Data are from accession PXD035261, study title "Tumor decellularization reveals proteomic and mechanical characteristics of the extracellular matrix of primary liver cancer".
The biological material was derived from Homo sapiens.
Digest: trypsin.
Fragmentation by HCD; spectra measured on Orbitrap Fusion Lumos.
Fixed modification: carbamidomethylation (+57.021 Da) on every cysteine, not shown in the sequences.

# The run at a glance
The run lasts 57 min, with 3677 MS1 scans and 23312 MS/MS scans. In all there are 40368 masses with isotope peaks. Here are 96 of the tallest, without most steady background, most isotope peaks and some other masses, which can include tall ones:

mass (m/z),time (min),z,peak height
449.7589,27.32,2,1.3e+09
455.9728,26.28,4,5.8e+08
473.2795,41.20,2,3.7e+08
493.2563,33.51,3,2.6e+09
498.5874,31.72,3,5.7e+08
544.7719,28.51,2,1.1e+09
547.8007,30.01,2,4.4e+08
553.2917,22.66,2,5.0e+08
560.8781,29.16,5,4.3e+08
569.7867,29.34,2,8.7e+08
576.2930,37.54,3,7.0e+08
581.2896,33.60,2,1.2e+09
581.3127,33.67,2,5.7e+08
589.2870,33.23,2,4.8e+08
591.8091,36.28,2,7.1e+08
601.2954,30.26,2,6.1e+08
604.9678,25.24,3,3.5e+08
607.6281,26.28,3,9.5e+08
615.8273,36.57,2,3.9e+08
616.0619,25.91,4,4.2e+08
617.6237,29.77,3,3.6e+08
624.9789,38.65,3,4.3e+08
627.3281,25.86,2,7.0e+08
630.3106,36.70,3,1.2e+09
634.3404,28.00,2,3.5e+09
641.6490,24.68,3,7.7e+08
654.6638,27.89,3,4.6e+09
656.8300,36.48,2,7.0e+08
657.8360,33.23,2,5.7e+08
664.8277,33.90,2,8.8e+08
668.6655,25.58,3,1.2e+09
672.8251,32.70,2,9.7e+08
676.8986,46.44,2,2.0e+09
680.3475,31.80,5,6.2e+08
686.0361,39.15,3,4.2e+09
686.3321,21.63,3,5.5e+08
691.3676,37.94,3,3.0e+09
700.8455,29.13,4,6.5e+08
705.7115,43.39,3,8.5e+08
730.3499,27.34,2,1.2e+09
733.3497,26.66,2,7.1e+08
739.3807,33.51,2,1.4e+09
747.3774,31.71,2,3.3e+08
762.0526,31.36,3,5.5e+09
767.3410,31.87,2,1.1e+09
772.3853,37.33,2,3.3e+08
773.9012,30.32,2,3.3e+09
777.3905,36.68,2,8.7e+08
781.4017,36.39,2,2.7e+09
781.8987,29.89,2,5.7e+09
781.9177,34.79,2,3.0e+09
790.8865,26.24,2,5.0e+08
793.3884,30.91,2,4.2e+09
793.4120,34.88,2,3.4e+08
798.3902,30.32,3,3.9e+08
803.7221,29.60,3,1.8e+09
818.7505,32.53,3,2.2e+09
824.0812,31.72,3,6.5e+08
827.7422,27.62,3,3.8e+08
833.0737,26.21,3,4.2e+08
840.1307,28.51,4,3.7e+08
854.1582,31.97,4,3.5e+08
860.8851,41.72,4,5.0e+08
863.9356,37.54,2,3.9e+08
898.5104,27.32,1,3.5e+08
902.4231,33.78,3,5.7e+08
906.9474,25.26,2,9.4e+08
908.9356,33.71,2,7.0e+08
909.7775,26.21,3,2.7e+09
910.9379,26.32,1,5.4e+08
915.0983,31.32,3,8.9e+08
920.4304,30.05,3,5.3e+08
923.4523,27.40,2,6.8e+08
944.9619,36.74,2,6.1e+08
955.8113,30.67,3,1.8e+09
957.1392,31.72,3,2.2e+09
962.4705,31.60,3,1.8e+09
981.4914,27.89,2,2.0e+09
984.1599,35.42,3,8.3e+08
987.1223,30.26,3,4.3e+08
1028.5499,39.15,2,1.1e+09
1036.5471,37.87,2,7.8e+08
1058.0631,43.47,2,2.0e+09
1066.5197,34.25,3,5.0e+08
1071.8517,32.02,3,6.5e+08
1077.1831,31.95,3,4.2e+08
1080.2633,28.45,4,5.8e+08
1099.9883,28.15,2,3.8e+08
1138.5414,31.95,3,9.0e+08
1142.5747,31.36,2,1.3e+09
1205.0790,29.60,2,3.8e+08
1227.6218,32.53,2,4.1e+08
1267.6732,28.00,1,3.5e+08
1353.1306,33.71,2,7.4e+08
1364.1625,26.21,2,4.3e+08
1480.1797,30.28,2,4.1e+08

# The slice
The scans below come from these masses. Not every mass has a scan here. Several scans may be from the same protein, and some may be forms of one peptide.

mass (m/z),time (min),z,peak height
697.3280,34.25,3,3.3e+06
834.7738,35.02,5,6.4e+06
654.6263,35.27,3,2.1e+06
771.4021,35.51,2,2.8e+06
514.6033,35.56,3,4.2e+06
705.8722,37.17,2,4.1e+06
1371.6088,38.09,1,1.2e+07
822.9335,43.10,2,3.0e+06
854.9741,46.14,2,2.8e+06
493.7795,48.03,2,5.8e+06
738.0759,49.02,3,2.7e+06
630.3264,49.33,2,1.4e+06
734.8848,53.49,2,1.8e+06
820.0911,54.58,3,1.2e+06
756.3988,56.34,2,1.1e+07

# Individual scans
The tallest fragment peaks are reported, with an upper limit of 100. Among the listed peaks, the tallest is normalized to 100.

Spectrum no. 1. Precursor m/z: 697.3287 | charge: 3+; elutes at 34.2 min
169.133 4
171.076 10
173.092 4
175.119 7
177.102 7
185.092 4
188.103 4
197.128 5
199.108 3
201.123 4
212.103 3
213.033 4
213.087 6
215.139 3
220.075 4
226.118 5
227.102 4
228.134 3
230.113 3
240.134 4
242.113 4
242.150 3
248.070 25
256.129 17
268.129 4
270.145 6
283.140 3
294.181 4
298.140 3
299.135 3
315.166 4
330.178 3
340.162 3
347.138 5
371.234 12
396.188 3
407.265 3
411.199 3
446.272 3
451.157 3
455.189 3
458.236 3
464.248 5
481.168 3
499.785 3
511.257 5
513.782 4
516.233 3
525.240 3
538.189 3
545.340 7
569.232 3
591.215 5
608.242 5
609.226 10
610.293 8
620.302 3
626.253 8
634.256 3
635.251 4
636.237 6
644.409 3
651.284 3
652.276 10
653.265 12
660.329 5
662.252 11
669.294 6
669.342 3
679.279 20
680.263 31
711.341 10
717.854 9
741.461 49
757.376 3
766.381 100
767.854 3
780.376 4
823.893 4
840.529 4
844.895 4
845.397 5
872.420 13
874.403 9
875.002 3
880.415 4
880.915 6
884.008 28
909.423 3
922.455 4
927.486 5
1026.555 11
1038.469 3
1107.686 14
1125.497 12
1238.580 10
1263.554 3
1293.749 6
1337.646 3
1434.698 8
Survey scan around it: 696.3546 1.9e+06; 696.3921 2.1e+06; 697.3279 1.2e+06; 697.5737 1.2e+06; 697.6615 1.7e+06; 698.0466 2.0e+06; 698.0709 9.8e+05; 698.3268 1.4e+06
Ions assigned: y(1) +R 175.119, y(4)++ +PCY 298.140, y(6) +KG 780.376, y(7) +E 909.423, y(8) +E 1038.469, y(9) +S 1125.497, y(10) +I 1238.580, y(11) +V 1337.646, y(12) +P 1434.698, y(12)++ 717.854, y(13)++ +P 766.381, y(14)++ +D 823.893, y(15)++ +P 872.420, b(2) +SC 248.070, b(3) +V 347.138, y(11)-H2O++ 660.329, y(13)-H2O++ 757.376, a(2) 220.075, internal-PPV 294.181, internal-EKG 315.166, internal-PPVI 407.265
Plausible peptides:
* SCVPDPPVISEEKGPCYR (prob. 0.99)
Protein: Latent-transforming growth factor beta-binding protein 1 (LTBP1, Q14766)

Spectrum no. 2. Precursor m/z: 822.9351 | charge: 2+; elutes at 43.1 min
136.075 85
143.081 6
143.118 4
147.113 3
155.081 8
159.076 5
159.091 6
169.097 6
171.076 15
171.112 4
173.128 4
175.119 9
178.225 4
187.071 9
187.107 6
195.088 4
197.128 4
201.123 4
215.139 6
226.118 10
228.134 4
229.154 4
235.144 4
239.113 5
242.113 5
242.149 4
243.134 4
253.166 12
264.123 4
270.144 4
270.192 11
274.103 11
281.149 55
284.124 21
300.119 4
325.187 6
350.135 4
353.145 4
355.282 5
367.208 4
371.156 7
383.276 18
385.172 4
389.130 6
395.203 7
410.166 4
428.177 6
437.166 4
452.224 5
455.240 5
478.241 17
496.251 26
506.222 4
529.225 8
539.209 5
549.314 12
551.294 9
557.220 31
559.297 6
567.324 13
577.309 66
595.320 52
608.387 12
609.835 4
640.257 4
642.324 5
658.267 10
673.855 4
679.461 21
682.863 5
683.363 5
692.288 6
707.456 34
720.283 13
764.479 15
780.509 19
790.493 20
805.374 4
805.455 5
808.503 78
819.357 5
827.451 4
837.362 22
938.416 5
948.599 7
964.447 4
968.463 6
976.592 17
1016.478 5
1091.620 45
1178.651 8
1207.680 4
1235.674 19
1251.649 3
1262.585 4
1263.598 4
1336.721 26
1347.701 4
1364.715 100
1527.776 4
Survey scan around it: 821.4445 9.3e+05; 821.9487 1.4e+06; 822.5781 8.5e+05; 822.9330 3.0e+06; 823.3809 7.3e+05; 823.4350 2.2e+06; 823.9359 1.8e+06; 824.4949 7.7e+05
Ions assigned: y(2) +YV 281.149, y(8) 837.362, y(9) +T 938.416, y(12) +PQV 1262.585, b(2) +LR 270.192, b(3) +I 383.276, b(5) +PQ 608.387, b(6) +V 707.456, b(7) +T 808.503, b(9) +PA 976.592, b(10) +D 1091.620, b(11) +S 1178.651, b(12) +G 1235.674, b(13) +E 1364.715, b(13)++ 682.863, b(14) +Y 1527.776, y(8)-H2O 819.357, b(2)-NH3 253.166, b(7)-H2O 790.493, b(13)-NH3 1347.701, b(13)-H2O++ 673.855, a(3) 355.282, a(6) 679.461, a(7) 780.509, a(9) 948.599, a(12) 1207.680, a(13) 1336.721, internal-AD-CO 159.076, internal-PA 169.097, internal-VT-CO 173.128, internal-AD 187.071, internal-VT 201.123, internal-PQ 226.118, internal-QV 228.134, internal-TPA 270.144, internal-ADS 274.103, internal-PAD 284.124, internal-PQV 325.187, internal-GEY 350.135, internal-PADS 371.156, internal-TPAD 385.172, internal-DSGE 389.130, internal-PADSG 428.177, internal-SGEY 437.166, internal-PADSGE 557.220, Imm-Y 136.075, b(13)++ isotope 683.363, y(12) isotope 1263.598
Plausible peptides:
* LRIPQVTPADSGEYV (prob. 0.99)
Protein: Basement membrane-specific heparan sulfate proteoglycan core protein (HSPG2, P98160)

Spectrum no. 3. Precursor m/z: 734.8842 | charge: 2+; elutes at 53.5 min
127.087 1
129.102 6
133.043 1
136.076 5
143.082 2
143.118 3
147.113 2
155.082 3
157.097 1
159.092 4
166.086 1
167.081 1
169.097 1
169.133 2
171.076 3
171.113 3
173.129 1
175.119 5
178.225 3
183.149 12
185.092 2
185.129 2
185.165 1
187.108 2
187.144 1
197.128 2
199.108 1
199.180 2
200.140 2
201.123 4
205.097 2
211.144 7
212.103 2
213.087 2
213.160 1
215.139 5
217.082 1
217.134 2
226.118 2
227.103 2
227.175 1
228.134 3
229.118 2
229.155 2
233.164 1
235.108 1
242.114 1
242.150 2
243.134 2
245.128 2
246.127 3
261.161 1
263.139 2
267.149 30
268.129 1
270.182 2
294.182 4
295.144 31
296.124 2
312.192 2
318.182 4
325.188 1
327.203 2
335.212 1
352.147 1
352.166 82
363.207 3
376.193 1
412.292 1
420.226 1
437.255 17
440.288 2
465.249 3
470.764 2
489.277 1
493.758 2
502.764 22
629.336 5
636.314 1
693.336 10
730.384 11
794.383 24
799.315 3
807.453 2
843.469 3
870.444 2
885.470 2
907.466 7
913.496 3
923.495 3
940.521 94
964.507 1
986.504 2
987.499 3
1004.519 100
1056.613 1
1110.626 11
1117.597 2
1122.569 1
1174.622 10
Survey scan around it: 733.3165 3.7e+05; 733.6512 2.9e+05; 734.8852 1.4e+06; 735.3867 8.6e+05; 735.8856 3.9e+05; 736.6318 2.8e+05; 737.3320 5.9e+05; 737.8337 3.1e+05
Ions assigned: y(1) +R 175.119, y(3) +NS 376.193, y(4) +L 489.277, y(5) +M[Oxidation] 636.314, y(6) +G 693.336, y(7) +T 794.383, y(8) +I 907.466, y(9) +P 1004.519, y(9)++ 502.764, y(10) +L 1117.597, y(11) +G 1174.622, b(2) +FF 295.144, b(3) +G 352.166, b(4) +L 465.249, y(6)-CH4SO 629.336, y(7)-CH4SO 730.384, y(8)-CH4SO 843.469, y(9)-CH4SO 940.521, y(9)-H2O 986.504, y(9)-NH3 987.499, y(9)-CH4SO++ 470.764, y(9)-H2O++ 493.758, y(11)-CH4SO 1110.626, a(2) 267.149, a(4) 437.255, internal-GL-CO 143.118, internal-GL 171.113, internal-LP-CO 183.149, internal-IT-CO 187.144, internal-IT-H2O 197.128, internal-LN-CO 200.140, internal-FG 205.097, internal-LP 211.144, internal-IT 215.139, internal-LN 228.134, internal-PIT-H2O 294.182, internal-PIT 312.192, internal-FGL 318.182
Plausible peptides:
* FFGLPITGM[Oxidation]LNSR (prob. 0.99)
Protein: Matrilysin (MMP7, P09237)

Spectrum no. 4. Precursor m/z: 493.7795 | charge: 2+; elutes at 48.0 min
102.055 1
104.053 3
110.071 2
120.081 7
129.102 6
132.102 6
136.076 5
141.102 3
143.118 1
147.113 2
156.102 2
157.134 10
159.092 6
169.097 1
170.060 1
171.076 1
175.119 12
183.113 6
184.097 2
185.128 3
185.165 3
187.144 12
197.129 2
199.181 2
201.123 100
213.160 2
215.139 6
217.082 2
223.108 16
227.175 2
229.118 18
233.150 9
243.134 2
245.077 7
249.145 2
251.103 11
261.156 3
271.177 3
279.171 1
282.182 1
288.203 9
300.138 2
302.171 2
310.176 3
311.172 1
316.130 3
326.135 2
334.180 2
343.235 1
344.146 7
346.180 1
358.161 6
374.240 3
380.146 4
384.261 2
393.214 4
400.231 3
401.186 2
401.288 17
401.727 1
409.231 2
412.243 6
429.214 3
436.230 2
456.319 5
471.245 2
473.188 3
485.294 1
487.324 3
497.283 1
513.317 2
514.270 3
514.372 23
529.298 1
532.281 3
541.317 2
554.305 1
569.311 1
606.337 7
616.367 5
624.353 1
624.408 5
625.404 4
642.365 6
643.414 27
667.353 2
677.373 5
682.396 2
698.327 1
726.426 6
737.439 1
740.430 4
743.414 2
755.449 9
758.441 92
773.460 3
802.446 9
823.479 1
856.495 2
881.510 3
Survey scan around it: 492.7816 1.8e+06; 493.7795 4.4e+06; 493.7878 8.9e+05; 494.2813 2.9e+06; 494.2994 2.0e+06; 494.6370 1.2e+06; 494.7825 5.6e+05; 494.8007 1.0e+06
Ions assigned: y(1) +R 175.119, y(2) +I 288.203, y(3) +L 401.288, y(4) +L 514.372, y(5) +E 643.414, y(6) +D 758.441, b(2) +DL 229.118, b(3) +D 344.146, b(4) +E 473.188, y(2)-NH3 271.177, y(3)-NH3 384.261, y(5)-H2O 625.404, y(6)-H2O 740.430, b(3)-H2O 326.135, a(2) 201.123, internal-LL-CO 199.181, internal-EL-CO 215.139, internal-DE-CO 217.082, internal-LL 227.175, internal-EL 243.134, internal-DE 245.077, internal-LDE 358.161, internal-LDEL 471.245, Imm-E 102.055
Plausible peptides:
* DLDELLIR (prob. 0.99)
Protein: Basement membrane-specific heparan sulfate proteoglycan core protein (HSPG2, P98160)

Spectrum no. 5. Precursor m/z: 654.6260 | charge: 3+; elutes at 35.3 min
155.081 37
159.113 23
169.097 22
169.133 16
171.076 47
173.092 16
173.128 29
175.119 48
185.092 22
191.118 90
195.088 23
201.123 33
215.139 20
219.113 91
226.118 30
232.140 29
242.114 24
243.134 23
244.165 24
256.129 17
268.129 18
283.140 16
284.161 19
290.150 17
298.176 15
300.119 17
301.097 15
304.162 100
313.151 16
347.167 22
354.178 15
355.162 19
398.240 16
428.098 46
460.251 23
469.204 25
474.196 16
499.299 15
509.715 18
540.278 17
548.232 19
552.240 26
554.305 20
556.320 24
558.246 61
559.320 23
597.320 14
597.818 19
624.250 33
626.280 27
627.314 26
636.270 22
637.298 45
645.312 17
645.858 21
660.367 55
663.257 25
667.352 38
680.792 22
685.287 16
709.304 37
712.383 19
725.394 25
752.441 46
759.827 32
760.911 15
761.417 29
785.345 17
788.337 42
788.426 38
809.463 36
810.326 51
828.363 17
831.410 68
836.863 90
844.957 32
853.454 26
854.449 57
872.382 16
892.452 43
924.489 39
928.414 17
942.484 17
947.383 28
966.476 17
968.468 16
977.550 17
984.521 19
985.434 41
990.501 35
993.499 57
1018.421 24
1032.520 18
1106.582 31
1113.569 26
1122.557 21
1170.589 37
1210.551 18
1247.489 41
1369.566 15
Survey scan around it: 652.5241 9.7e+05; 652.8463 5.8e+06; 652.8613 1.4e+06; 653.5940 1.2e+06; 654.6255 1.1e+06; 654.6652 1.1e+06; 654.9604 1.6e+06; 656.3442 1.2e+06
Ions assigned: y(1) +R 175.119, y(2) +E 304.162, y(4) +ED 548.232, y(5) +D 663.257, y(6) +F 810.326, y(7) +H 947.383, y(7)++ 474.196, y(8) +A 1018.421, y(8)++ 509.715, y(11) +GGD 1247.489, y(11)++ 624.250, y(12)++ +L 680.792, y(13)++ +G 709.304, y(14)++ +T 759.827, y(15)++ +G 788.337, y(16)++ +P 836.863, y(16)+++ 558.246, y(17)++ +A 872.382, b(2) +AF 219.113, b(3) +A 290.150, a(2) 191.118, internal-APG 226.118, internal-PGT 256.129, internal-PGTG 313.151
Plausible peptides:
* AFAPGTGLGGDAHFDEDER (prob. 0.99)
Protein: Matrilysin (MMP7, P09237)

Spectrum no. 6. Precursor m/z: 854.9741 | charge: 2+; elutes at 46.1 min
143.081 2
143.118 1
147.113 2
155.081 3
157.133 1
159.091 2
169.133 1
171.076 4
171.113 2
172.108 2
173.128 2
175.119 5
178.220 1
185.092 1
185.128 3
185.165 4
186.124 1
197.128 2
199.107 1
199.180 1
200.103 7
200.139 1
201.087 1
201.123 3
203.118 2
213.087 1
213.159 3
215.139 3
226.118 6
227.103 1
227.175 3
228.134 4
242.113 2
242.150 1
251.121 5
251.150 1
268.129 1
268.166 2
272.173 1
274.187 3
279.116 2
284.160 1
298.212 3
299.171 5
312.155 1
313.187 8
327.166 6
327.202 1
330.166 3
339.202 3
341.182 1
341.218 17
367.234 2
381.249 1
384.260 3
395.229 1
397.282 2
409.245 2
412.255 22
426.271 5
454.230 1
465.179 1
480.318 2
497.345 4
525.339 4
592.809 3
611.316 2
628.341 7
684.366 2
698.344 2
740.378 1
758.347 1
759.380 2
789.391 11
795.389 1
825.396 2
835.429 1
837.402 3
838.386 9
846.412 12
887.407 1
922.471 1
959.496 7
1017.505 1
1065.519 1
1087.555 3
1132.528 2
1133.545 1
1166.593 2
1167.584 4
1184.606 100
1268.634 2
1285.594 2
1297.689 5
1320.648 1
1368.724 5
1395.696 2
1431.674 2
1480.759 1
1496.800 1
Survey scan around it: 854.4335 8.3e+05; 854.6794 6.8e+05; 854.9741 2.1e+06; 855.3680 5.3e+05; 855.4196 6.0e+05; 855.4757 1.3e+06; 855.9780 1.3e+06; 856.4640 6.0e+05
Ions assigned: y(1) +R 175.119, y(2) +V 274.187, y(5) +PQE 628.341, y(6) +M 759.380, y(7) +S 846.412, y(8) +I 959.496, y(9) +Q 1087.555, y(10) +P 1184.606, y(10)++ 592.809, y(11) +L 1297.689, y(12) +A 1368.724, y(13) +Q 1496.800, b(2) +LV 213.159, b(3) +Q 341.218, b(4) +A 412.255, b(5) +L 525.339, y(5)-NH3 611.316, y(10)-H2O 1166.593, y(10)-NH3 1167.584, y(13)-NH3++ 740.378, b(4)-NH3 395.229, a(2) 185.165, a(4) 384.260, a(5) 497.345, internal-AL-CO 157.133, internal-QA-CO 172.108, internal-IS-CO 173.128, internal-AL 185.128, internal-QA 200.103, internal-VQ-CO 200.139, internal-IS 201.123, internal-PQ 226.118, internal-VQ 228.134, internal-QI 242.150, internal-VQA 299.171, internal-QAL 313.187, internal-LPQ 339.202, internal-PQEV 454.230
Plausible peptides:
* LVQALPQISMPQEVR (prob. 0.99)
Protein: Basement membrane-specific heparan sulfate proteoglycan core protein (HSPG2, P98160)

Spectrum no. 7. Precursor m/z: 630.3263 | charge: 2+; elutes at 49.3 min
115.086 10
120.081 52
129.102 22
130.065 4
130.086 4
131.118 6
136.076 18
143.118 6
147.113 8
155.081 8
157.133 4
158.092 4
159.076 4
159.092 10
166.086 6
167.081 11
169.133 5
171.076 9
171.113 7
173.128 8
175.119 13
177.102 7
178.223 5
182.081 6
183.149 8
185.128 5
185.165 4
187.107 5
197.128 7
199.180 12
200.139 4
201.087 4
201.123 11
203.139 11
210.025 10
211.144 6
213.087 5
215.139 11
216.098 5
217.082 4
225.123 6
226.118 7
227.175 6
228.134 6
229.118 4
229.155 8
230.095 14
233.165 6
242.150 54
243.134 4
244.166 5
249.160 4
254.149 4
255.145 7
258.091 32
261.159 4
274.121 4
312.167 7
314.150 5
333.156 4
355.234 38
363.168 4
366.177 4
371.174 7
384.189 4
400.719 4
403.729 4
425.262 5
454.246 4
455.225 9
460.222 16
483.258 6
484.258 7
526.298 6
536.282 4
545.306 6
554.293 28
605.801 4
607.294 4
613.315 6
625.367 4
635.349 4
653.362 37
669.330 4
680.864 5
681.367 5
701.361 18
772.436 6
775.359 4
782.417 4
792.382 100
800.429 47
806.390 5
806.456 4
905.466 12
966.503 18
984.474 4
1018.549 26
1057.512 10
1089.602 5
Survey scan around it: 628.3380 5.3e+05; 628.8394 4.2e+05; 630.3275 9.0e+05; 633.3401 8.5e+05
Ions assigned: y(2) +IA 203.139, y(3) +C 363.168, y(4) +P 460.222, y(5) +F 607.294, b(2) +VP 197.128, b(6) 483.258, b(7) +A 554.293, b(8) +V 653.362, b(9) +F 800.429, b(11) +PC 1057.512, y(2)-H2O 185.128, b(7)-H2O 536.282, b(8)-H2O 635.349, b(9)-H2O 782.417, a(2) 169.133, a(7) 526.298, a(8) 625.367, a(9) 772.436, internal-AGS 216.098, internal-PAG 226.118, internal-AAV 242.150, internal-PCI 371.174, internal-PAGSA 384.189, internal-PAGSAA 455.225, Imm-F 120.081
Plausible peptides:
* VPAGSAAVFPCIA (prob. 0.99)
Protein: Basement membrane-specific heparan sulfate proteoglycan core protein (HSPG2, P98160)

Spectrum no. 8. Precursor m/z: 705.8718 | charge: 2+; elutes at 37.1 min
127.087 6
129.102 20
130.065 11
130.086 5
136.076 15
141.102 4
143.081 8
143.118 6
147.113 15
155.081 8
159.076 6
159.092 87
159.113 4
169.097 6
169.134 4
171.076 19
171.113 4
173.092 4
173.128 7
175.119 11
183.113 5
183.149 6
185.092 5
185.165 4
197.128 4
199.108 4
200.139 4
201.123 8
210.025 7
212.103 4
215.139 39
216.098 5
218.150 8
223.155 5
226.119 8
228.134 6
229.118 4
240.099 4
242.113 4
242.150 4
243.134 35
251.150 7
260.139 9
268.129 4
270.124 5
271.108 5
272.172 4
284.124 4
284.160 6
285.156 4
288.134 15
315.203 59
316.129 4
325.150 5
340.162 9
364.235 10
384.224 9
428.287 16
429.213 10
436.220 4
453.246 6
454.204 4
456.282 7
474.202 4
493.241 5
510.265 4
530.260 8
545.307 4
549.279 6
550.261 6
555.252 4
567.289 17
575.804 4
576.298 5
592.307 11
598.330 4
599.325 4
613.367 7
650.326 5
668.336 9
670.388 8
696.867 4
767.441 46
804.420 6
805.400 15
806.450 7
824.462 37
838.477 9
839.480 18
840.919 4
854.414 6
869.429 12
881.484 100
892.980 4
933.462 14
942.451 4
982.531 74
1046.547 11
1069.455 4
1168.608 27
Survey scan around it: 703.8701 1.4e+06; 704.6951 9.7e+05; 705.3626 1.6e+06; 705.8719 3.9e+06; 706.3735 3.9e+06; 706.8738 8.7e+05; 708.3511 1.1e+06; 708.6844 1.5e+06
Ions assigned: y(1) +K 147.113, y(2) +A 218.150, y(3) +P 315.203, y(4) +L 428.287, y(6) +GQ 613.367, y(7) +G 670.388, y(8) +P 767.441, y(8)++ 384.224, y(9) +G 824.462, y(10) +G 881.484, y(11) +T 982.531, y(12) +W 1168.608, b(2) +LE 243.134, b(3) +W 429.213, b(4) +T 530.260, y(1)-H2O 129.102, y(1)-NH3 130.086, y(2)-H2O 200.139, y(2)-NH3 201.123, y(12)-H2O++ 575.804, y(12)-NH3++ 576.298, a(2) 215.139, prec-H2O++ 696.867, internal-GP-CO 127.087, internal-PA-CO 141.102, internal-GP 155.081, internal-TG 159.076, internal-PA 169.097, internal-GGP 212.103, internal-TGG 216.098, internal-QL 242.150, internal-WT-CO 260.139, internal-WT-H2O 270.124, internal-WT 288.134, internal-EW 316.129, internal-PGGQ 340.162, internal-PGGQL 453.246, Imm-W 159.092
Plausible peptides:
* LEWTGGPGGQLPAK (prob. 0.99)
Protein: Basement membrane-specific heparan sulfate proteoglycan core protein (HSPG2, P98160)

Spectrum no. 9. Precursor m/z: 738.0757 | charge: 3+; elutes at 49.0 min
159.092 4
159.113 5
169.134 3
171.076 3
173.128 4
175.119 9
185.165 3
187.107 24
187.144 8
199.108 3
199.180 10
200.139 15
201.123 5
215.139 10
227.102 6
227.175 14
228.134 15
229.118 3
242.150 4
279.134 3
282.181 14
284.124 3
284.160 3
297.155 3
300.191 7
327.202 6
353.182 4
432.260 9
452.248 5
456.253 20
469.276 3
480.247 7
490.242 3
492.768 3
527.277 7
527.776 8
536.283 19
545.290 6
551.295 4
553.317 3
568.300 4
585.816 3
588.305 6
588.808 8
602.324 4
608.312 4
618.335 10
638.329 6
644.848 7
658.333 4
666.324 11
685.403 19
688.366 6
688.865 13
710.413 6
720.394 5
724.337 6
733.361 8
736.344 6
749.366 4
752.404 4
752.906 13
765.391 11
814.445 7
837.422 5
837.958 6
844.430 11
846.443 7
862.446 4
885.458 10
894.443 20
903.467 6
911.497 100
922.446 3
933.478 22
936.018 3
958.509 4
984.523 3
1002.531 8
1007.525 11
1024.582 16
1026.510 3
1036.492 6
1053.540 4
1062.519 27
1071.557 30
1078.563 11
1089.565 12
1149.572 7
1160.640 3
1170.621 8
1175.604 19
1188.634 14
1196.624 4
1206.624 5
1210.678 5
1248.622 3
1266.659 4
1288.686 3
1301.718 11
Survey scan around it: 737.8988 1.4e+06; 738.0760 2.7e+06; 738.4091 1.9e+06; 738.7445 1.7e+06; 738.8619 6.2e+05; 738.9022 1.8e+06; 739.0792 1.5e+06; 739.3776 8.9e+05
Ions assigned: y(3) +WVK 432.260, y(6) +GPV 685.403, y(7) +E 814.445, y(8) +P 911.497, y(8)++ 456.253, y(9) +L 1024.582, y(11) +SV 1210.678, b(2) +NL 228.134, b(5) +SVH 551.295, b(6) +G 608.312, b(9) +PPT 903.467, b(10) +V 1002.531, b(11) +S 1089.565, b(11)++ 545.290, b(12) +V 1188.634, b(13) +L 1301.718, b(3)-H2O 297.155, b(9)-H2O 885.458, b(10)-H2O 984.523, b(10)-H2O++ 492.768, b(11)-H2O 1071.557, b(11)-H2O++ 536.283, b(12)-H2O 1170.621, b(12)-H2O++ 585.816, a(2) 200.139, a(12) 1160.640, internal-SV-CO 159.113, internal-LS-CO 173.128, internal-SV 187.107, internal-PT 199.108, internal-LS 201.123, internal-PE 227.102, internal-LSV-H2O 282.181, internal-PEG 284.124, internal-LSV 300.191, internal-GPPT 353.182, internal-PEGPV 480.247, internal-PEGPVW 666.324, Imm-W 159.092
Plausible peptides:
* NLSVHGPPTVSVLPEGPVWVK (prob. 0.99)
Protein: Basement membrane-specific heparan sulfate proteoglycan core protein (HSPG2, P98160)

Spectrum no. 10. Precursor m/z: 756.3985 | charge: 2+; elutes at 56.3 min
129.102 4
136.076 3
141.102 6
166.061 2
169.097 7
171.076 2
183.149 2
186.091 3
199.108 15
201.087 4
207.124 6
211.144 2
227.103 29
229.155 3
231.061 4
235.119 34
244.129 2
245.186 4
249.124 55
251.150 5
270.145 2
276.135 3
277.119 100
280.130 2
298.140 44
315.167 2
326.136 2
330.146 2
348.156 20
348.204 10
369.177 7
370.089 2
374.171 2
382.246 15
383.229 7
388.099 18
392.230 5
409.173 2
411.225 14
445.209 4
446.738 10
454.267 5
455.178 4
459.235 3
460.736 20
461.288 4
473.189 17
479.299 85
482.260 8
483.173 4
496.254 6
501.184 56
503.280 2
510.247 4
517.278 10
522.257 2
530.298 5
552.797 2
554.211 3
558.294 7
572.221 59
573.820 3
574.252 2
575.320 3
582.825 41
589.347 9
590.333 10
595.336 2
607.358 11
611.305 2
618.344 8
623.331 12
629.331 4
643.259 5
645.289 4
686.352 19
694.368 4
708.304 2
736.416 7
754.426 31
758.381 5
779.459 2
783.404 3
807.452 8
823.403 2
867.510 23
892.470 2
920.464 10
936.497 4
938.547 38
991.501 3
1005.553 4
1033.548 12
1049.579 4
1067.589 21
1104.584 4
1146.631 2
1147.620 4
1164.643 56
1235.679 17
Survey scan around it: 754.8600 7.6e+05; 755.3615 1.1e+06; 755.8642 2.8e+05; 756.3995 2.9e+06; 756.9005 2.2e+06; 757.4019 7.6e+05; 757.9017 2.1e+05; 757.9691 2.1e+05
Ions assigned: y(2) +LI 245.186, y(3) +H 382.246, y(4) +P 479.299, y(5) +Q 607.358, y(6) +F 754.426, y(7) +L 867.510, y(8) +A 938.547, y(9) +E 1067.589, y(10) +P 1164.643, y(10)++ 582.825, y(11) +A 1235.679, y(11)++ 618.344, b(2) +FE 277.119, b(3) +A 348.156, b(4) +P 445.209, b(5) +E 574.252, b(6) +A 645.289, y(4)-H2O 461.288, y(5)-NH3 590.333, y(9)-H2O 1049.579, y(10)-H2O 1146.631, y(10)-NH3 1147.620, y(10)-H2O++ 573.820, b(3)-H2O 330.146, a(2) 249.124, internal-AP-CO 141.102, internal-AP 169.097, internal-PE-CO 199.108, internal-EA 201.087, internal-PH-CO 207.124, internal-PE 227.103, internal-PH 235.119, internal-HL 251.150, internal-FQ 276.135, internal-EAP-H2O 280.130, internal-EAP 298.140, internal-PHL 348.204, internal-APEA 369.177, internal-PEAL 411.225, internal-FQPH 510.247, internal-PEALF 558.294, internal-PEALFQ 686.352
Plausible peptides:
* FEAPEALFQPHLI (prob. 0.99)
Protein: Actin-related protein 2 (ACTR2, P61160)

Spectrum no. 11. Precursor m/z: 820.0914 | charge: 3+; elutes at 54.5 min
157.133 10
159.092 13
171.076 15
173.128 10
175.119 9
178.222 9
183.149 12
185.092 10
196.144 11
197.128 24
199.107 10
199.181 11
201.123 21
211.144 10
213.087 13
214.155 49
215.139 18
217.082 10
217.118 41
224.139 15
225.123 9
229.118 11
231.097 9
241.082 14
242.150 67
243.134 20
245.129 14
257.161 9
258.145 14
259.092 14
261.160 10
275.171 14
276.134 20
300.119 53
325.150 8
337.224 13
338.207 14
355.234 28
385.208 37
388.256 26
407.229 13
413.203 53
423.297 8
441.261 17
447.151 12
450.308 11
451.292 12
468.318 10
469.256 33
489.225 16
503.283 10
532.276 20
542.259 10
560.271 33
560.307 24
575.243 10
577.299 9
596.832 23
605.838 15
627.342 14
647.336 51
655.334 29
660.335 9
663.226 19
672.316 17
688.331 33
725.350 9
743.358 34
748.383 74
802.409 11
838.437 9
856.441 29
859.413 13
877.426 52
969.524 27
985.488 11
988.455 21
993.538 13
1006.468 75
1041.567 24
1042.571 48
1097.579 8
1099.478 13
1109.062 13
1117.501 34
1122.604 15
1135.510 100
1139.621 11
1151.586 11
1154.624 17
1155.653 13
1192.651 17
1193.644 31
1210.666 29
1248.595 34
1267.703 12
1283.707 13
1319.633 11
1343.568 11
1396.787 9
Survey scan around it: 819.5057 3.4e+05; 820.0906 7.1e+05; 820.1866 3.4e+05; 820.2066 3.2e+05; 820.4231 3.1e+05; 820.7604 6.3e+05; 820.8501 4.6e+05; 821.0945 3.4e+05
Ions assigned: y(2) +QK 275.171, y(3) +L 388.256, y(4) +D 503.283, y(5) +G 560.307, y(6) +S 647.336, y(7) +T 748.383, y(8) +E 877.426, y(9) +E 1006.468, y(10) +E 1135.510, y(11) +I 1248.595, y(12) +A 1319.633, y(20)++ 1109.062, b(2) +QI 242.150, b(3) +L 355.234, b(4) +I 468.318, b(10) 1139.621, b(11) +A 1210.666, b(11)++ 605.838, y(2)-H2O 257.161, y(2)-NH3 258.145, y(8)-H2O 859.413, y(9)-H2O 988.455, y(10)-H2O 1117.501, b(2)-H2O 224.139, b(2)-NH3 225.123, b(3)-H2O 337.224, b(3)-NH3 338.207, b(4)-H2O 450.308, b(4)-NH3 451.292, b(10)-NH3 1122.604, b(11)-H2O 1192.651, b(11)-NH3 1193.644, b(11)-H2O++ 596.832, a(2) 214.155, internal-DI-CO 201.123, internal-ET-H2O 213.087, internal-IE-CO 215.139, internal-DI 229.118, internal-ET 231.097, internal-EE-H2O 241.082, internal-IE 243.134, internal-EE 259.092
Plausible peptides:
* QILIGKDIEEAIEEETSGDLQK (prob. 0.99)
Protein: Annexin A13 (ANXA13, P27216)

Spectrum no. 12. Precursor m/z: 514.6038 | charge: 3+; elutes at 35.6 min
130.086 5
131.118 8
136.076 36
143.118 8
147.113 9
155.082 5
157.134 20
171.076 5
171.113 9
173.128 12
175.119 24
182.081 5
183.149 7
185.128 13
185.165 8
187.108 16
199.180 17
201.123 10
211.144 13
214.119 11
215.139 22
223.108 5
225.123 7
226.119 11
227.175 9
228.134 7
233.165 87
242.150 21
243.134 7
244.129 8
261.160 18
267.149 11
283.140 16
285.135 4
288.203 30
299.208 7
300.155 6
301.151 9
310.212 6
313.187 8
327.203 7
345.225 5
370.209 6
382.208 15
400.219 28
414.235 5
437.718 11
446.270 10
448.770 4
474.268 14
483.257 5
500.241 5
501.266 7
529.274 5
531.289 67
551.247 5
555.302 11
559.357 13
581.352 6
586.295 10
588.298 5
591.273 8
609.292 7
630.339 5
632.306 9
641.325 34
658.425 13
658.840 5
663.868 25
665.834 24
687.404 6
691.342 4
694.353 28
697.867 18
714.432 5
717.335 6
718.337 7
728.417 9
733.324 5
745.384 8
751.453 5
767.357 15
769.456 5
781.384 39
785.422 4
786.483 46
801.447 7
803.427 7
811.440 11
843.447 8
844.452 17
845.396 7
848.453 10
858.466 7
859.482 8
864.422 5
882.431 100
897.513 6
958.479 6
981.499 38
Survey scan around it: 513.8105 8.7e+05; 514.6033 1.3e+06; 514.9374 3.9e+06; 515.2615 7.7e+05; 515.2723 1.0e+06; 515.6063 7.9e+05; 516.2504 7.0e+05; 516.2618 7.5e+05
Ions assigned: y(1) +R 175.119, y(2) +L 288.203, y(4) +GE 474.268, y(5) +G 531.289, y(6) +Y 694.353, y(7) +S 781.384, y(8) +T 882.431, y(9) +V 981.499, y(10)++ +K 555.302, y(12)++ +GD 641.325, y(13)++ +L 697.867, b(2) +FL 261.160, b(8) 848.453, y(3)-NH3 400.219, y(8)-H2O 864.422, a(2) 233.165, internal-LG-CO 143.118, internal-LG 171.113, internal-VT-CO 173.128, internal-VT 201.123, internal-EL-CO 215.139, internal-EL-H2O 225.123, internal-EL 243.134, internal-DK 244.129, internal-GEL 300.155, internal-GDK 301.151, internal-LGDK 414.235, Imm-Y 136.076
Plausible peptides:
* FLGDKVTSYGGELR (prob. 0.99)
Protein: Basement membrane-specific heparan sulfate proteoglycan core protein (HSPG2, P98160)

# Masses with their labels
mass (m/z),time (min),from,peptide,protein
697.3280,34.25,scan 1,SCVPDPPVISEEKGPCYR,LTBP1
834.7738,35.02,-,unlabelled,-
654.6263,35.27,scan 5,AFAPGTGLGGDAHFDEDER,MMP7
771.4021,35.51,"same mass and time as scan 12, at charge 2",FLGDKVTSYGGELR,HSPG2
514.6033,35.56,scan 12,FLGDKVTSYGGELR,HSPG2
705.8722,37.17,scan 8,LEWTGGPGGQLPAK,HSPG2
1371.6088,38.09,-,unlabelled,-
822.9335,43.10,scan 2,LRIPQVTPADSGEYV,HSPG2
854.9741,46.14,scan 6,LVQALPQISMPQEVR,HSPG2
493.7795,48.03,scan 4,DLDELLIR,HSPG2
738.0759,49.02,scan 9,NLSVHGPPTVSVLPEGPVWVK,HSPG2
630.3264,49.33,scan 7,VPAGSAAVFPCIA,HSPG2
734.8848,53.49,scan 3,FFGLPITGM[Oxidation]LNSR,MMP7
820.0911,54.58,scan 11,QILIGKDIEEAIEEETSGDLQK,ANXA13
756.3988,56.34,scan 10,FEAPEALFQPHLI,ACTR2

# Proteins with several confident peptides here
- Scans 2, 4, 6, 7, 8, 9 and 12: 7 peptides of Basement membrane-specific heparan sulfate proteoglycan core protein (HSPG2, P98160). These scans cover residues 997-1010, 1487-1494, 1897-1910, 2585-2599, 3105-3125 and 3571-3598 of its 4391 residues.
- Scans 3 and 5: 2 peptides of Matrilysin (MMP7, P09237). These scans cover residues 65-77 and 179-197 of its 267 residues.